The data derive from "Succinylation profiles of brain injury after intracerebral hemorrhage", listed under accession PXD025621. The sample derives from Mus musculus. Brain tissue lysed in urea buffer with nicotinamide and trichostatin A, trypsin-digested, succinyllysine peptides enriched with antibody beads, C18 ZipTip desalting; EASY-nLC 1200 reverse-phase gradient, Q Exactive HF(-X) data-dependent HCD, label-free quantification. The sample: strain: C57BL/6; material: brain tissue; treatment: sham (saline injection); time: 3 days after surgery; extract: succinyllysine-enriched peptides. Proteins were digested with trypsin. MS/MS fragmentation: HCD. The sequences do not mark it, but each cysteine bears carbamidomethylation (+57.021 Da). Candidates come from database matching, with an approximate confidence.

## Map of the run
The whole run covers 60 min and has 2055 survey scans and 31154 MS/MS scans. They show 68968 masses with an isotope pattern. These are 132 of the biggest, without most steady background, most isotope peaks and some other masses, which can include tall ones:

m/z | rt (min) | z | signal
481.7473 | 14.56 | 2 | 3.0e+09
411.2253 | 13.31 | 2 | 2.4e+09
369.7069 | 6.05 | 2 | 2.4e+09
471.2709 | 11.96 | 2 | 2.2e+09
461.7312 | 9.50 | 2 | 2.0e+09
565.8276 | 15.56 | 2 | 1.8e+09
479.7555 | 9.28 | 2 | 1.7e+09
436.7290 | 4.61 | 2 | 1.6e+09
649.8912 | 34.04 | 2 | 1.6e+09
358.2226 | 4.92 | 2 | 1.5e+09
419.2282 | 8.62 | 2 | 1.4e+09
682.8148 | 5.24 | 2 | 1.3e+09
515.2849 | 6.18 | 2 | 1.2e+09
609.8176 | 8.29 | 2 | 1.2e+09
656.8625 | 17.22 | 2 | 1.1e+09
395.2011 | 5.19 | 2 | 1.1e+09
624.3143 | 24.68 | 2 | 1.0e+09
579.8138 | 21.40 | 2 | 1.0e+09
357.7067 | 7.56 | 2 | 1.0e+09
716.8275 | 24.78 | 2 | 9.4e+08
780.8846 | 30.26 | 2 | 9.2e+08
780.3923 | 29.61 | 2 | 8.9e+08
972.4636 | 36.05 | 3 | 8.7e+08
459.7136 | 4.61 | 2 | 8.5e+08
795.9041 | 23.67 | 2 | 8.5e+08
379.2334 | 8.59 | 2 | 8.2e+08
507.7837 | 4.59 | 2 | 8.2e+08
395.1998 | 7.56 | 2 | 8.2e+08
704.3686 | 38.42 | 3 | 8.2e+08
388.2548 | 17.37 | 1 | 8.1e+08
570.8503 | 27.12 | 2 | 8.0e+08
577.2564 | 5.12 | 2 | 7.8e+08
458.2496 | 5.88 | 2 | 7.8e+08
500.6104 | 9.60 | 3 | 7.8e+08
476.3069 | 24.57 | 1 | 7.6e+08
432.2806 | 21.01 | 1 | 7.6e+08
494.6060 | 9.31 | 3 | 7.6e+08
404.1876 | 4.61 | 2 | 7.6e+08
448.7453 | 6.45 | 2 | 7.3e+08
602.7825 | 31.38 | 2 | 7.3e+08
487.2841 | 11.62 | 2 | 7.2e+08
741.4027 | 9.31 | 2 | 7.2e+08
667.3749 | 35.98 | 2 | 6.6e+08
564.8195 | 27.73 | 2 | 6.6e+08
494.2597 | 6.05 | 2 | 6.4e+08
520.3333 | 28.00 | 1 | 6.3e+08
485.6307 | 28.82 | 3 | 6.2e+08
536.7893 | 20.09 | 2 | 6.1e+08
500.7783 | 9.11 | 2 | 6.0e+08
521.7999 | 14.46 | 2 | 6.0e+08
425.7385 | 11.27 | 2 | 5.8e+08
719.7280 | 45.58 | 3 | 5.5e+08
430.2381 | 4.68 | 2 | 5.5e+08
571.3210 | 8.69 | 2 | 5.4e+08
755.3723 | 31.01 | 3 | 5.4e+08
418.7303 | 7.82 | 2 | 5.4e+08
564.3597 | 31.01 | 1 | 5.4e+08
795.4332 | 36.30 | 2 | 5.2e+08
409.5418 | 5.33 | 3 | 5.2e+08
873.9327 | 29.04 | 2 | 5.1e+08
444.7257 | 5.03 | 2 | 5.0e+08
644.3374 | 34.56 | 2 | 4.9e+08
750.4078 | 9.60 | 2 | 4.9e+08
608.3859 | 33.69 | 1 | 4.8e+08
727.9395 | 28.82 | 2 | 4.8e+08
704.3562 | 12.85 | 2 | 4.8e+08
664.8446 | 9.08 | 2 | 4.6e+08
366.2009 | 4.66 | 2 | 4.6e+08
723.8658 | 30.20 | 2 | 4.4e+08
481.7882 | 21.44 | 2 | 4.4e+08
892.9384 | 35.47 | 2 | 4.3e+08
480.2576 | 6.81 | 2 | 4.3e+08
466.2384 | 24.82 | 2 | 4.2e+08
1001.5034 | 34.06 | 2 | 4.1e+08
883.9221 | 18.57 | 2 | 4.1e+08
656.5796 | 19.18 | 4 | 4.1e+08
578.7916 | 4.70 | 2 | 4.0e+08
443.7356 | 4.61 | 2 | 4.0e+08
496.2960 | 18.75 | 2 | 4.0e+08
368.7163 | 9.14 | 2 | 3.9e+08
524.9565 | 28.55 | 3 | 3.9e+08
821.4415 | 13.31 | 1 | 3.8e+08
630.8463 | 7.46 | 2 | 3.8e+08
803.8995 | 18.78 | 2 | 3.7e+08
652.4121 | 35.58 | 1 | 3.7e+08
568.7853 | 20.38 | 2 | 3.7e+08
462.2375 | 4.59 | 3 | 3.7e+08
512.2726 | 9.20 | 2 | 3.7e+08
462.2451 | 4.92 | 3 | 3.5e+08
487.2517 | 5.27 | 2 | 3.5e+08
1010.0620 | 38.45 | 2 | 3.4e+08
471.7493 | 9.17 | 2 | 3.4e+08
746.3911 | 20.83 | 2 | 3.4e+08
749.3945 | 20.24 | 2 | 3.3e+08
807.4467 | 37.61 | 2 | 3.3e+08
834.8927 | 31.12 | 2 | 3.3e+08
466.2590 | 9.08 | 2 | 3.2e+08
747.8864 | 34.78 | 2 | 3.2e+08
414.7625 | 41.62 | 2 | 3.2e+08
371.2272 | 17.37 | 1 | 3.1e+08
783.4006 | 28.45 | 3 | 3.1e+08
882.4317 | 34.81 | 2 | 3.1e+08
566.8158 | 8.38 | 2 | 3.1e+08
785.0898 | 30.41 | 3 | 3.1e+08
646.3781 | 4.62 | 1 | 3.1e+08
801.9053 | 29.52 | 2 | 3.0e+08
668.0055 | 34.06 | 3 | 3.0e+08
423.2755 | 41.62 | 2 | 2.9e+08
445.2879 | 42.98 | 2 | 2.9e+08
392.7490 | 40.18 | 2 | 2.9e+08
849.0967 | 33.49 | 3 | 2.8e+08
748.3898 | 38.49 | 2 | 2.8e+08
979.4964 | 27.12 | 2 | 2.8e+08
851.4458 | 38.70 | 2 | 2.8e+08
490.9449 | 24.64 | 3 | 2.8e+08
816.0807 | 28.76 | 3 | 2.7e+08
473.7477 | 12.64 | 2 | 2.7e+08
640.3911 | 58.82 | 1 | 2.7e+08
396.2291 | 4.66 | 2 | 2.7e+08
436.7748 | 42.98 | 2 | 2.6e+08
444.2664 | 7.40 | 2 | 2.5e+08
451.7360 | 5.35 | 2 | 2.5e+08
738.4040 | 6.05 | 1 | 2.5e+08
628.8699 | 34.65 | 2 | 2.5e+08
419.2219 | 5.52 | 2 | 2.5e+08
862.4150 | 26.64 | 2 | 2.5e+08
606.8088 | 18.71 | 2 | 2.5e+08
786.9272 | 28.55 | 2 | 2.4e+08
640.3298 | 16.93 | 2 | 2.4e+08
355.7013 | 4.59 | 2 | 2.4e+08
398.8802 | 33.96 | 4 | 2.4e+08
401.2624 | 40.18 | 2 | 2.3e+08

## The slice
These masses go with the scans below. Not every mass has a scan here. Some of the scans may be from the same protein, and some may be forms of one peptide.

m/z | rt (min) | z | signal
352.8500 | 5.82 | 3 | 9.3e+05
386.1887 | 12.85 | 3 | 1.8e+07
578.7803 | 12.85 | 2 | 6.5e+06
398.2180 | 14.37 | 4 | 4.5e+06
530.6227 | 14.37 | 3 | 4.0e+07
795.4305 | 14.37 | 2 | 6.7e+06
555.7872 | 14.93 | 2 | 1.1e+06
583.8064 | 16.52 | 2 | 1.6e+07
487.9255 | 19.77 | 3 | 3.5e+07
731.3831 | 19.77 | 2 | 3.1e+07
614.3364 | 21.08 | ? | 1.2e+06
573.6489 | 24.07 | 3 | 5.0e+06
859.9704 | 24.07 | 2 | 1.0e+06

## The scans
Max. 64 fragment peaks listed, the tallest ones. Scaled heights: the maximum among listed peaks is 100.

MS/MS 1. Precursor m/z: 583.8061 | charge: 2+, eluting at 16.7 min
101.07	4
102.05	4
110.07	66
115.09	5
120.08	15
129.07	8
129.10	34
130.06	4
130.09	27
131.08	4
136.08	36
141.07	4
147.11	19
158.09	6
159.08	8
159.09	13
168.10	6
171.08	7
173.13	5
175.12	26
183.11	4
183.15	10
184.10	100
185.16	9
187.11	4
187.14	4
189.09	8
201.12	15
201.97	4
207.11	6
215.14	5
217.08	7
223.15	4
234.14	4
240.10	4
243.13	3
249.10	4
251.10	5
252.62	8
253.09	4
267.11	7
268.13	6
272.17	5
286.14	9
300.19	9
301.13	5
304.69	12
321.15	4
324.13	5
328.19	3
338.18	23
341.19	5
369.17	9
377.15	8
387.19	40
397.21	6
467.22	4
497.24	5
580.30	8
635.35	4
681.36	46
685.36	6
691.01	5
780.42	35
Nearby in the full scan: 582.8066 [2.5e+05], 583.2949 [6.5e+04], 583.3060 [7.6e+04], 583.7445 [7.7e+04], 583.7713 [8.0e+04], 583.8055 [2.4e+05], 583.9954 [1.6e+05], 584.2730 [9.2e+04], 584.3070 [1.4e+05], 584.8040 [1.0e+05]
Proposed sequence: TGK(+100.02)VTLEYR
ID confidence: 90%
Source protein: Succinate dehydrogenase [ubiquinone] flavoprotein subunit, mitochondrial (Sdha, Q8K2B3)
Explained peaks: 102.05 (imm E), 131.08 (a2), 136.08 (imm Y), 141.07 (b2-H2O), 158.09 (y1-NH3), 159.08 (b2), 175.12 (y1), 321.15 (y2-NH3), 338.18 (y2), 369.17 (b3-H2O), 387.19 (b3), 467.22 (y3), 580.30 (y4), 681.36 (y5), 780.42 (y6)

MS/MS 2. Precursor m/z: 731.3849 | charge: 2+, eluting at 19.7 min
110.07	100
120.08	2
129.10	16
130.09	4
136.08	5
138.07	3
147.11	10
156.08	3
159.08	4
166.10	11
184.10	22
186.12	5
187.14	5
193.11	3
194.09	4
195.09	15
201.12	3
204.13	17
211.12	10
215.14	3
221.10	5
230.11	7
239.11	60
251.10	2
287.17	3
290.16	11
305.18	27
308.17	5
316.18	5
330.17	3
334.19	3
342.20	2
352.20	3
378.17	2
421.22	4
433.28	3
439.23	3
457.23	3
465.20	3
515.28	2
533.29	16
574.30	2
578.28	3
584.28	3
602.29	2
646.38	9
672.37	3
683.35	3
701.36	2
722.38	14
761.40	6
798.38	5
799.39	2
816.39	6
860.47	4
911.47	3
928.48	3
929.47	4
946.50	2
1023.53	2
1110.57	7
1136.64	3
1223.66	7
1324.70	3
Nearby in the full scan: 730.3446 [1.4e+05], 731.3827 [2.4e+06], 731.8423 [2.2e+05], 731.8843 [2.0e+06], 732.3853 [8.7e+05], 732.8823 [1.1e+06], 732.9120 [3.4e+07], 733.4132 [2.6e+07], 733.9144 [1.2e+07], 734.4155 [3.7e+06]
Proposed sequence: HTLSYVDIK(+100.02)TGK
ID confidence: 99%
Source protein: Succinate dehydrogenase [ubiquinone] flavoprotein subunit, mitochondrial (Sdha, Q8K2B3)
Explained peaks: 110.07 (imm H), 129.10 (y1-H2O), 130.09 (y1-NH3), 136.08 (imm Y), 147.11 (y1), 159.08 (int(TG)), 186.12 (y2-H2O), 187.14 (int(TL-CO)), 201.12 (int(LS)), 204.13 (y2), 211.12 (a2), 215.14 (int(TL)), 221.10 (b2-H2O), 239.11 (b2), 251.10 (int(SY)), 287.17 (y3-H2O), 305.18 (y3), 330.17 (int(K(+100.02)T)), 334.19 (b3-H2O), 342.20 (int(IK(+100.02))), 352.20 (b3), 378.17 (int(YVD)), 421.22 (b4-H2O), 439.23 (b4), 457.23 (int(DIK(+100.02))), 465.20 (int(SYVD)), 515.28 (y4-H2O), 533.29 (y4), 574.30 (a5), 584.28 (b5-H2O), 602.29 (b5), 646.38 (y5), 683.35 (b6-H2O), 701.36 (b6), 722.38 (p-H2O^2), 761.40 (y6), 798.38 (b7-H2O), 816.39 (b7), 860.47 (y7), 911.47 (b8-H2O), 929.47 (b8), 1023.53 (y8), 1110.57 (y9), 1223.66 (y10), 1324.70 (y11)

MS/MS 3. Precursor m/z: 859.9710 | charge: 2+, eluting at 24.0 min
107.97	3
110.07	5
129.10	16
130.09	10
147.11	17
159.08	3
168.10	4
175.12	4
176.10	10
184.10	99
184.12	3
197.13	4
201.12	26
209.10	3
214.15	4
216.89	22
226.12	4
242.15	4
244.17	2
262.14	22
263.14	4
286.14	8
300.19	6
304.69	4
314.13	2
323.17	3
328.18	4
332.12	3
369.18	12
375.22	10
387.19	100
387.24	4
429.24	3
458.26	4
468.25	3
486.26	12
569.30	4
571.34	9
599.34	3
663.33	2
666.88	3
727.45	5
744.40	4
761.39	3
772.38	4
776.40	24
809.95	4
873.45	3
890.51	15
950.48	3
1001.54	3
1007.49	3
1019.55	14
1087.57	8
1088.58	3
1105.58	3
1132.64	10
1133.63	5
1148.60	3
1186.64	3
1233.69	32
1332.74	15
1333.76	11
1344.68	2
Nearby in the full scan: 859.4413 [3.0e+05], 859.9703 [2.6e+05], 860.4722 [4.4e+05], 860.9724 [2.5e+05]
Relative to scan 1, this peptide measures about 552.33 Da heavier. The peaks in common include that scan's b2 and b3. Moved by the same mass: scan 1's y1 to 727.45 (y6 here), y2 to 890.51 (y7 here), y3 to 1019.55 (y8 here), y4 to 1132.64 (y9 here), y5 to 1233.69 (y10 here).
Proposed sequence: TGK(+100.02)VTLEYRPVIDK
ID confidence: 99%
Source protein: Succinate dehydrogenase [ubiquinone] flavoprotein subunit, mitochondrial (Sdha, Q8K2B3)
Explained peaks: 129.10 (y1-H2O), 130.09 (y1-NH3), 147.11 (y1), 159.08 (b2), 197.13 (int(PV)), 201.12 (int(VT)), 262.14 (y2), 286.14 (int(GK(+100.02))), 300.19 (int(K(+100.02)V-CO)), 328.18 (int(K(+100.02)V)), 369.18 (b3-H2O), 375.22 (y3), 387.19 (b3), 429.24 (int(K(+100.02)VT)), 458.26 (a4), 468.25 (b4-H2O), 486.26 (b4), 569.30 (b5-H2O), 571.34 (y5), 666.88 (y11^2), 727.45 (y6), 890.51 (y7), 1001.54 (y8-H2O), 1019.55 (y8), 1132.64 (y9), 1148.60 (b9), 1233.69 (y10), 1332.74 (y11)

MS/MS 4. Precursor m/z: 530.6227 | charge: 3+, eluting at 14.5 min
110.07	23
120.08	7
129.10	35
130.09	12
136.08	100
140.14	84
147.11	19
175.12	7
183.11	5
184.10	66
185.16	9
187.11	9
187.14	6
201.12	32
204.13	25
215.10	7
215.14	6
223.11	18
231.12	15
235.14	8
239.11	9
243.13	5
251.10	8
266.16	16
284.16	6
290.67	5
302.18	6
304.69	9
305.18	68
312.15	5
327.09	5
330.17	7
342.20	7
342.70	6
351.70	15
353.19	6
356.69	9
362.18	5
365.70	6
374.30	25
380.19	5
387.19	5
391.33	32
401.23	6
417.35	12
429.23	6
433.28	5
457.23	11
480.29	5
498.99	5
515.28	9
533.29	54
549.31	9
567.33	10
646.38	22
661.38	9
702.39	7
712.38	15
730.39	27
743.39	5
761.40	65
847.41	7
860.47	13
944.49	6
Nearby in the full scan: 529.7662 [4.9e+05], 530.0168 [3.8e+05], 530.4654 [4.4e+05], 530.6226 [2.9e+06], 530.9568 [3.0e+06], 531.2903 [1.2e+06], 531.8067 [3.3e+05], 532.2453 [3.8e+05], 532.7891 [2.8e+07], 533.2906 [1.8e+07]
Against scan 2, the neutral mass is about 128.09 Da heavier. Recurring here: scan 2's y1, y2, y3, y4, y5, y6 and y7. Shifted by that mass: that scan's b3 to 480.29 (b4 here), b4 to 567.33 (b5 here), b5 to 730.39 (b6 here), b7 to 944.49 (b8 here).
Proposed sequence: KHTLSYVDIK(+100.02)TGK
ID confidence: 99%
Source protein: Succinate dehydrogenase [ubiquinone] flavoprotein subunit, mitochondrial (Sdha, Q8K2B3)
Explained peaks: 110.07 (imm H), 129.10 (y1-H2O), 130.09 (y1-NH3), 136.08 (imm Y), 147.11 (y1), 183.11 (int(LS-H2O)), 187.11 (y2-NH3), 187.14 (int(TL-CO)), 201.12 (int(LS)), 204.13 (y2), 215.10 (int(VD)), 215.14 (int(TL)), 223.11 (int(SY-CO)), 239.11 (int(HT)), 251.10 (int(SY)), 266.16 (b2), 305.18 (y3), 312.15 (int(K(+100.02)T-H2O)), 330.17 (int(K(+100.02)T)), 342.20 (int(IK(+100.02))), 356.69 (b6-H2O^2), 365.70 (b6^2), 387.19 (int(K(+100.02)TG)), 457.23 (int(DIK(+100.02))), 480.29 (b4), 515.28 (y4-H2O), 533.29 (y4), 549.31 (b5-H2O), 567.33 (b5), 646.38 (y5), 702.39 (a6), 712.38 (b6-H2O), 730.39 (b6), 743.39 (y6-H2O), 761.40 (y6), 860.47 (y7), 944.49 (b8)

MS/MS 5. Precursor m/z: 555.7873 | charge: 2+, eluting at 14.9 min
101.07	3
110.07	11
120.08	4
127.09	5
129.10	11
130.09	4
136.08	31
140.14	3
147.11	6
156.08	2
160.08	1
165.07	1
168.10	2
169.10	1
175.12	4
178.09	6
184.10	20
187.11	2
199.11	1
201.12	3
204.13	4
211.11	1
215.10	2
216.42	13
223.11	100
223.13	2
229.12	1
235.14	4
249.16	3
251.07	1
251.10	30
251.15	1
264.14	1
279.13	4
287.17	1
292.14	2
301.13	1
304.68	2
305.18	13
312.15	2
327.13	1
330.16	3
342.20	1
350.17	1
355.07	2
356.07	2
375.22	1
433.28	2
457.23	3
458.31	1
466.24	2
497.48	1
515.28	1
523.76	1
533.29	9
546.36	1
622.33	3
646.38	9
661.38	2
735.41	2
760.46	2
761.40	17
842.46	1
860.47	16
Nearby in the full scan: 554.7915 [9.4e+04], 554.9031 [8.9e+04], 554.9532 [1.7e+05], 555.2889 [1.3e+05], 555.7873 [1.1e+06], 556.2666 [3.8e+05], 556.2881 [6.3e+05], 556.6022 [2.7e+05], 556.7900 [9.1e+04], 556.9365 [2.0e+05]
Relative to scan 2, this peptide measures about 351.20 Da lighter. The peaks in common include scan 2's y1, y2, y3, y4, y5, y6 and y7. Moved by the same mass: scan 2's b5 to 251.10 (b2 here), b6 to 350.17 (b3 here).
Proposed sequence: SYVDIK(+100.02)TGK
ID confidence: 90%
Source protein: Succinate dehydrogenase [ubiquinone] flavoprotein subunit, mitochondrial (Sdha, Q8K2B3)
Explained peaks: 129.10 (y1-H2O), 130.09 (y1-NH3), 136.08 (imm Y), 147.11 (y1), 187.11 (y2-NH3), 201.12 (int(DI-CO)), 204.13 (y2), 215.10 (int(VD)), 223.11 (a2), 229.12 (int(DI)), 251.10 (b2), 287.17 (y3-H2O), 305.18 (y3), 312.15 (int(K(+100.02)T-H2O)), 330.16 (int(K(+100.02)T)), 342.20 (int(IK(+100.02))), 350.17 (b3), 457.23 (int(DIK(+100.02))), 515.28 (y4-H2O), 533.29 (y4), 646.38 (y5), 761.40 (y6), 842.46 (y7-H2O), 860.47 (y7)

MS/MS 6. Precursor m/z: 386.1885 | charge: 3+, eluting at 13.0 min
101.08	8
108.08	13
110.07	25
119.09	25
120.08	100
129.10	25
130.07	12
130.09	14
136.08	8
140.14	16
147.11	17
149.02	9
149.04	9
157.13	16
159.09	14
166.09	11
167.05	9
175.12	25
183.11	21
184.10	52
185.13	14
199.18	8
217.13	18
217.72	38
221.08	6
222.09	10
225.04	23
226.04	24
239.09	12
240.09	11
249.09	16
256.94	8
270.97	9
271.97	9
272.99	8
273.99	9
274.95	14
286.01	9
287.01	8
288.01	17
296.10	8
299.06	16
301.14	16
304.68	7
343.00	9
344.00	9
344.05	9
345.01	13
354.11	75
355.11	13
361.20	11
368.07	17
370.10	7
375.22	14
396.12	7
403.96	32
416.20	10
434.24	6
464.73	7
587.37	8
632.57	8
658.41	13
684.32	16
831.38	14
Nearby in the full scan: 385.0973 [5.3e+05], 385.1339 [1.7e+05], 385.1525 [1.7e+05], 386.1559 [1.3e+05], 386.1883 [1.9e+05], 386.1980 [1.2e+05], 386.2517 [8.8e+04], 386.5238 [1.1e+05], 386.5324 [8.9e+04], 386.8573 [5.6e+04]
Proposed sequence: K(+100.02)PFGEHWR
ID confidence: 99%
Source protein: Succinate dehydrogenase [ubiquinone] flavoprotein subunit, mitochondrial (Sdha, Q8K2B3)
Explained peaks: 110.07 (imm H), 120.08 (imm F), 159.09 (imm W), 175.12 (y1), 361.20 (y2), 416.20 (y6^2), 464.73 (y7^2), 684.32 (y5), 831.38 (y6)

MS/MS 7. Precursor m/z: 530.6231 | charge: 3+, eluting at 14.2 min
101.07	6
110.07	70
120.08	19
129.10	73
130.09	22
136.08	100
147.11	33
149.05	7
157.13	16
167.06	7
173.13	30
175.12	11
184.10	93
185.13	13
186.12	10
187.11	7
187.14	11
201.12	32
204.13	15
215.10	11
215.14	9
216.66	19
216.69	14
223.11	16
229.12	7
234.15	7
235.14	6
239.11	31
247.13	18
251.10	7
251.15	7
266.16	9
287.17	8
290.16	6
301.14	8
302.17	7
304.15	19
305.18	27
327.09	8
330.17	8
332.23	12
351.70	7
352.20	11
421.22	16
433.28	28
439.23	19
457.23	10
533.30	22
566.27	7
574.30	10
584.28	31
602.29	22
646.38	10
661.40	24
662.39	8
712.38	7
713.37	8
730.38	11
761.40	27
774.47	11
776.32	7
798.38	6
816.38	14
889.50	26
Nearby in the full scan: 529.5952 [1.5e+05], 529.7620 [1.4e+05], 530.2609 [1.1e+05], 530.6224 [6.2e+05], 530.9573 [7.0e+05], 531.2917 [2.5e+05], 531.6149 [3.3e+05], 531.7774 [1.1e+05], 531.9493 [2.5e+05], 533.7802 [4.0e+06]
The same neutral mass and time as scan 4, whose b2, b6, y2, y3, y4, y5 and y6 are here too. So this is probably the same peptide, although on its own this scan gives no match.
Proposed sequence: unknown

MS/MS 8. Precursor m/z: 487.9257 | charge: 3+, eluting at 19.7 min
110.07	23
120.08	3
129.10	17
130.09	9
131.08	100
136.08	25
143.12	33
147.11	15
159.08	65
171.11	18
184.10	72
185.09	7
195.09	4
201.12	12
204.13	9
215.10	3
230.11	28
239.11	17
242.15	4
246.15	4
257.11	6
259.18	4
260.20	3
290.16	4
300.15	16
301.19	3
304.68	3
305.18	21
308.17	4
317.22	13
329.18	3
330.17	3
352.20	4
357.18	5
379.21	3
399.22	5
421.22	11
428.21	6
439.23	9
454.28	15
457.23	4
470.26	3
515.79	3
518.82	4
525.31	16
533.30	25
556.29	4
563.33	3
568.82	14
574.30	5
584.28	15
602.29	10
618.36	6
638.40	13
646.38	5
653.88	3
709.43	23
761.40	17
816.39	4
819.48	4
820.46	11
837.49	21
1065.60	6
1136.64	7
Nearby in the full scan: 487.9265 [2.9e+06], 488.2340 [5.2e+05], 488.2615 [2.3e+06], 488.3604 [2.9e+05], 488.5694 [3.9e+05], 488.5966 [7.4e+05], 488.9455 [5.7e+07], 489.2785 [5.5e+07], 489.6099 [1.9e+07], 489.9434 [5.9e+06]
Same neutral mass as scan 2, at another charge and at about the same time. Recurring here: that scan's b5, b7, y1, y2, y3, y4, y5 and y6.
Proposed sequence: HTLSYVDIK(+100.02)TGK
ID confidence: 99%
Source protein: Succinate dehydrogenase [ubiquinone] flavoprotein subunit, mitochondrial (Sdha, Q8K2B3)
Explained peaks: 110.07 (imm H), 129.10 (y1-H2O), 130.09 (y1-NH3), 136.08 (imm Y), 147.11 (y1), 204.13 (y2), 239.11 (b2), 305.18 (y3), 352.20 (b3), 421.22 (b4-H2O), 439.23 (b4), 457.23 (int(DIK(+100.02))), 533.30 (y4), 574.30 (a5), 584.28 (b5-H2O), 602.29 (b5), 646.38 (y5), 761.40 (y6), 816.39 (b7)

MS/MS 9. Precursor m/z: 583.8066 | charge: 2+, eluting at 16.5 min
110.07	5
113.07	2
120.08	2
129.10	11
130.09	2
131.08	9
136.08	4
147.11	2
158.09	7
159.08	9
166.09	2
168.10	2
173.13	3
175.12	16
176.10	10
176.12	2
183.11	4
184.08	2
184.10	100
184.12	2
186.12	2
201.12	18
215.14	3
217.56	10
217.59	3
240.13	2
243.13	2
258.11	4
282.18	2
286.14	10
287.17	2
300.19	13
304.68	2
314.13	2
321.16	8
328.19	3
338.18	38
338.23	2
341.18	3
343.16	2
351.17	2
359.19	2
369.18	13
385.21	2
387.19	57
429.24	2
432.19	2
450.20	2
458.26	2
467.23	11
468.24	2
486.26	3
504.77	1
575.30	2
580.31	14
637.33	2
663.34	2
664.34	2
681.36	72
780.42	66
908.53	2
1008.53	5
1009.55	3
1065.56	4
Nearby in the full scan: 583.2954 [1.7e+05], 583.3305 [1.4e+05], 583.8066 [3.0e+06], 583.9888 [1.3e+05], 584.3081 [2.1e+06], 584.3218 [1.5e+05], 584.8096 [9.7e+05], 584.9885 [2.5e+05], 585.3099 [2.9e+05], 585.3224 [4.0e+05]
The same precursor as scan 1 and at about the same time. The peaks in common include that scan's b2, b3, y1, y2, y3, y4, y5 and y6.
Proposed sequence: TGK(+100.02)VTLEYR
ID confidence: 90%
Source protein: Succinate dehydrogenase [ubiquinone] flavoprotein subunit, mitochondrial (Sdha, Q8K2B3)
Explained peaks: 131.08 (a2), 136.08 (imm Y), 158.09 (y1-NH3), 159.08 (b2), 173.13 (int(VT-CO)), 175.12 (y1), 176.12 (y1+i), 183.11 (int(VT-H2O)), 201.12 (int(VT)), 215.14 (int(TL)), 243.13 (int(LE)), 286.14 (int(GK(+100.02))), 300.19 (int(K(+100.02)V-CO)), 321.16 (y2-NH3), 328.19 (int(K(+100.02)V)), 338.18 (y2), 341.18 (y5^2), 359.19 (a3), 369.18 (b3-H2O), 385.21 (int(GK(+100.02)V)), 387.19 (b3), 429.24 (int(K(+100.02)VT)), 450.20 (y3-NH3), 458.26 (a4), 467.23 (y3), 468.24 (b4-H2O), 486.26 (b4), 504.77 (y7^2), 575.30 (p-NH3^2), 580.31 (y4), 663.34 (y5-H2O), 664.34 (y5-NH3), 681.36 (y5), 780.42 (y6), 1008.53 (y7), 1065.56 (y8)

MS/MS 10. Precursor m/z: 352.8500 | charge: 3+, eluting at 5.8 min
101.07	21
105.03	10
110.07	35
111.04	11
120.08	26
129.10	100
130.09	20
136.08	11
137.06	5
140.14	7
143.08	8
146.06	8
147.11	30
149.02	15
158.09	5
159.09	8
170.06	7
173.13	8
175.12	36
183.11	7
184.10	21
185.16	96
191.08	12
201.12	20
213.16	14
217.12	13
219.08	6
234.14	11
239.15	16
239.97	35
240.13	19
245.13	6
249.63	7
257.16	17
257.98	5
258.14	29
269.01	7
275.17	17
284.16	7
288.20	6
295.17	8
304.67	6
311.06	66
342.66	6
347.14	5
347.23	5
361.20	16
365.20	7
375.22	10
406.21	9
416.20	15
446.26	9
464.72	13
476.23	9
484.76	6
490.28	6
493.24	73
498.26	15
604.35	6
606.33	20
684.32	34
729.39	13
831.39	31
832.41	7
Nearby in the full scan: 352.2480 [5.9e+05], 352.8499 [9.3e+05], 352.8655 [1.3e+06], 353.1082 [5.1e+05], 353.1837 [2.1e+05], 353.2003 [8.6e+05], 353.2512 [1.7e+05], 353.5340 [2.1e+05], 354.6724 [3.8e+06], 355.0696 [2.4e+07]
Compared with scan 6, this peptide measures about 100.02 Da lighter. Recurring here: scan 6's y1, y2, y5, y6, y6^2 and y7^2.
Proposed sequence: KPFGEHWR
ID confidence: 99%
Source protein: Succinate dehydrogenase [ubiquinone] flavoprotein subunit, mitochondrial (Sdha, Q8K2B3)
Explained peaks: 110.07 (imm H), 120.08 (imm F), 158.09 (y1-NH3), 159.09 (imm W), 175.12 (y1), 249.63 (y3^2), 342.66 (y5^2), 361.20 (y2), 416.20 (y6^2), 464.72 (y7^2), 498.26 (y3), 684.32 (y5), 831.39 (y6)

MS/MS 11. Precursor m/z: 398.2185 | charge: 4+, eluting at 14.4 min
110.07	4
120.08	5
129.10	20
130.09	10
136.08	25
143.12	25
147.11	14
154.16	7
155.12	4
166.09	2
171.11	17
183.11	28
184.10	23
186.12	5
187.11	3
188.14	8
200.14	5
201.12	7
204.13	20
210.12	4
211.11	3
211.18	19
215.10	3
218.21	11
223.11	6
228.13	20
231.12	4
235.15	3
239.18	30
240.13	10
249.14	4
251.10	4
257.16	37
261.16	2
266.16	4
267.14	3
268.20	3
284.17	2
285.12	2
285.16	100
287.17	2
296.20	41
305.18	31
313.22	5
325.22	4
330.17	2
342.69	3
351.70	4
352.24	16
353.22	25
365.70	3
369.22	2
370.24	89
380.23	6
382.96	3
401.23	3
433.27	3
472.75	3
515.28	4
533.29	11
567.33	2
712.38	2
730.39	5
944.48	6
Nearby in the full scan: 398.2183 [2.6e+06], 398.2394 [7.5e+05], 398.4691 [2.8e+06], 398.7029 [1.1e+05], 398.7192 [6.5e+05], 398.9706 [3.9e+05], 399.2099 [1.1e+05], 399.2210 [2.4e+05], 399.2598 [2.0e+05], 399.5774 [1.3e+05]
Same neutral mass as scan 4, in a different charge state and at about the same time. Recurring here: that scan's b5, b6, b6^2, b8, y1, y2, y3 and y4.
Proposed sequence: KHTLSYVDIK(+100.02)TGK
ID confidence: 99%
Source protein: Succinate dehydrogenase [ubiquinone] flavoprotein subunit, mitochondrial (Sdha, Q8K2B3)
Explained peaks: 110.07 (imm H), 129.10 (y1-H2O), 130.09 (y1-NH3), 136.08 (imm Y), 147.11 (y1), 186.12 (y2-H2O), 187.11 (y2-NH3), 204.13 (y2), 249.14 (b2-NH3), 266.16 (b2), 284.17 (b5^2), 287.17 (y3-H2O), 305.18 (y3), 365.70 (b6^2), 472.75 (b8^2), 515.28 (y4-H2O), 533.29 (y4), 567.33 (b5), 712.38 (b6-H2O), 730.39 (b6), 944.48 (b8)

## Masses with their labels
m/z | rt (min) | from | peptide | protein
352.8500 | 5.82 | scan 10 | KPFGEHWR | Sdha
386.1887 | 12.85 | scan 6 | K(+100.02)PFGEHWR | Sdha
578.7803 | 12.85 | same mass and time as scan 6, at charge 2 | K(+100.02)PFGEHWR | Sdha
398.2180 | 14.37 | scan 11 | KHTLSYVDIK(+100.02)TGK | Sdha
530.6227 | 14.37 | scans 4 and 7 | KHTLSYVDIK(+100.02)TGK | Sdha
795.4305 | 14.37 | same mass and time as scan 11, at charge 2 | KHTLSYVDIK(+100.02)TGK | Sdha
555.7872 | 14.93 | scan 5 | SYVDIK(+100.02)TGK | Sdha
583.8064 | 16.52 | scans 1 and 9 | TGK(+100.02)VTLEYR | Sdha
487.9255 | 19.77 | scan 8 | HTLSYVDIK(+100.02)TGK | Sdha
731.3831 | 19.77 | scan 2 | HTLSYVDIK(+100.02)TGK | Sdha
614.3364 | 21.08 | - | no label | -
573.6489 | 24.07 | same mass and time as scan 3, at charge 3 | TGK(+100.02)VTLEYRPVIDK | Sdha
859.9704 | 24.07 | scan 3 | TGK(+100.02)VTLEYRPVIDK | Sdha

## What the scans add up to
- Scans 1, 2, 3, 4, 5, 6, 8, 9, 10 and 11: 6 peptides of Succinate dehydrogenase [ubiquinone] flavoprotein subunit, mitochondrial (Sdha, Q8K2B3). These scans cover residues 616-647 of its 664 residues.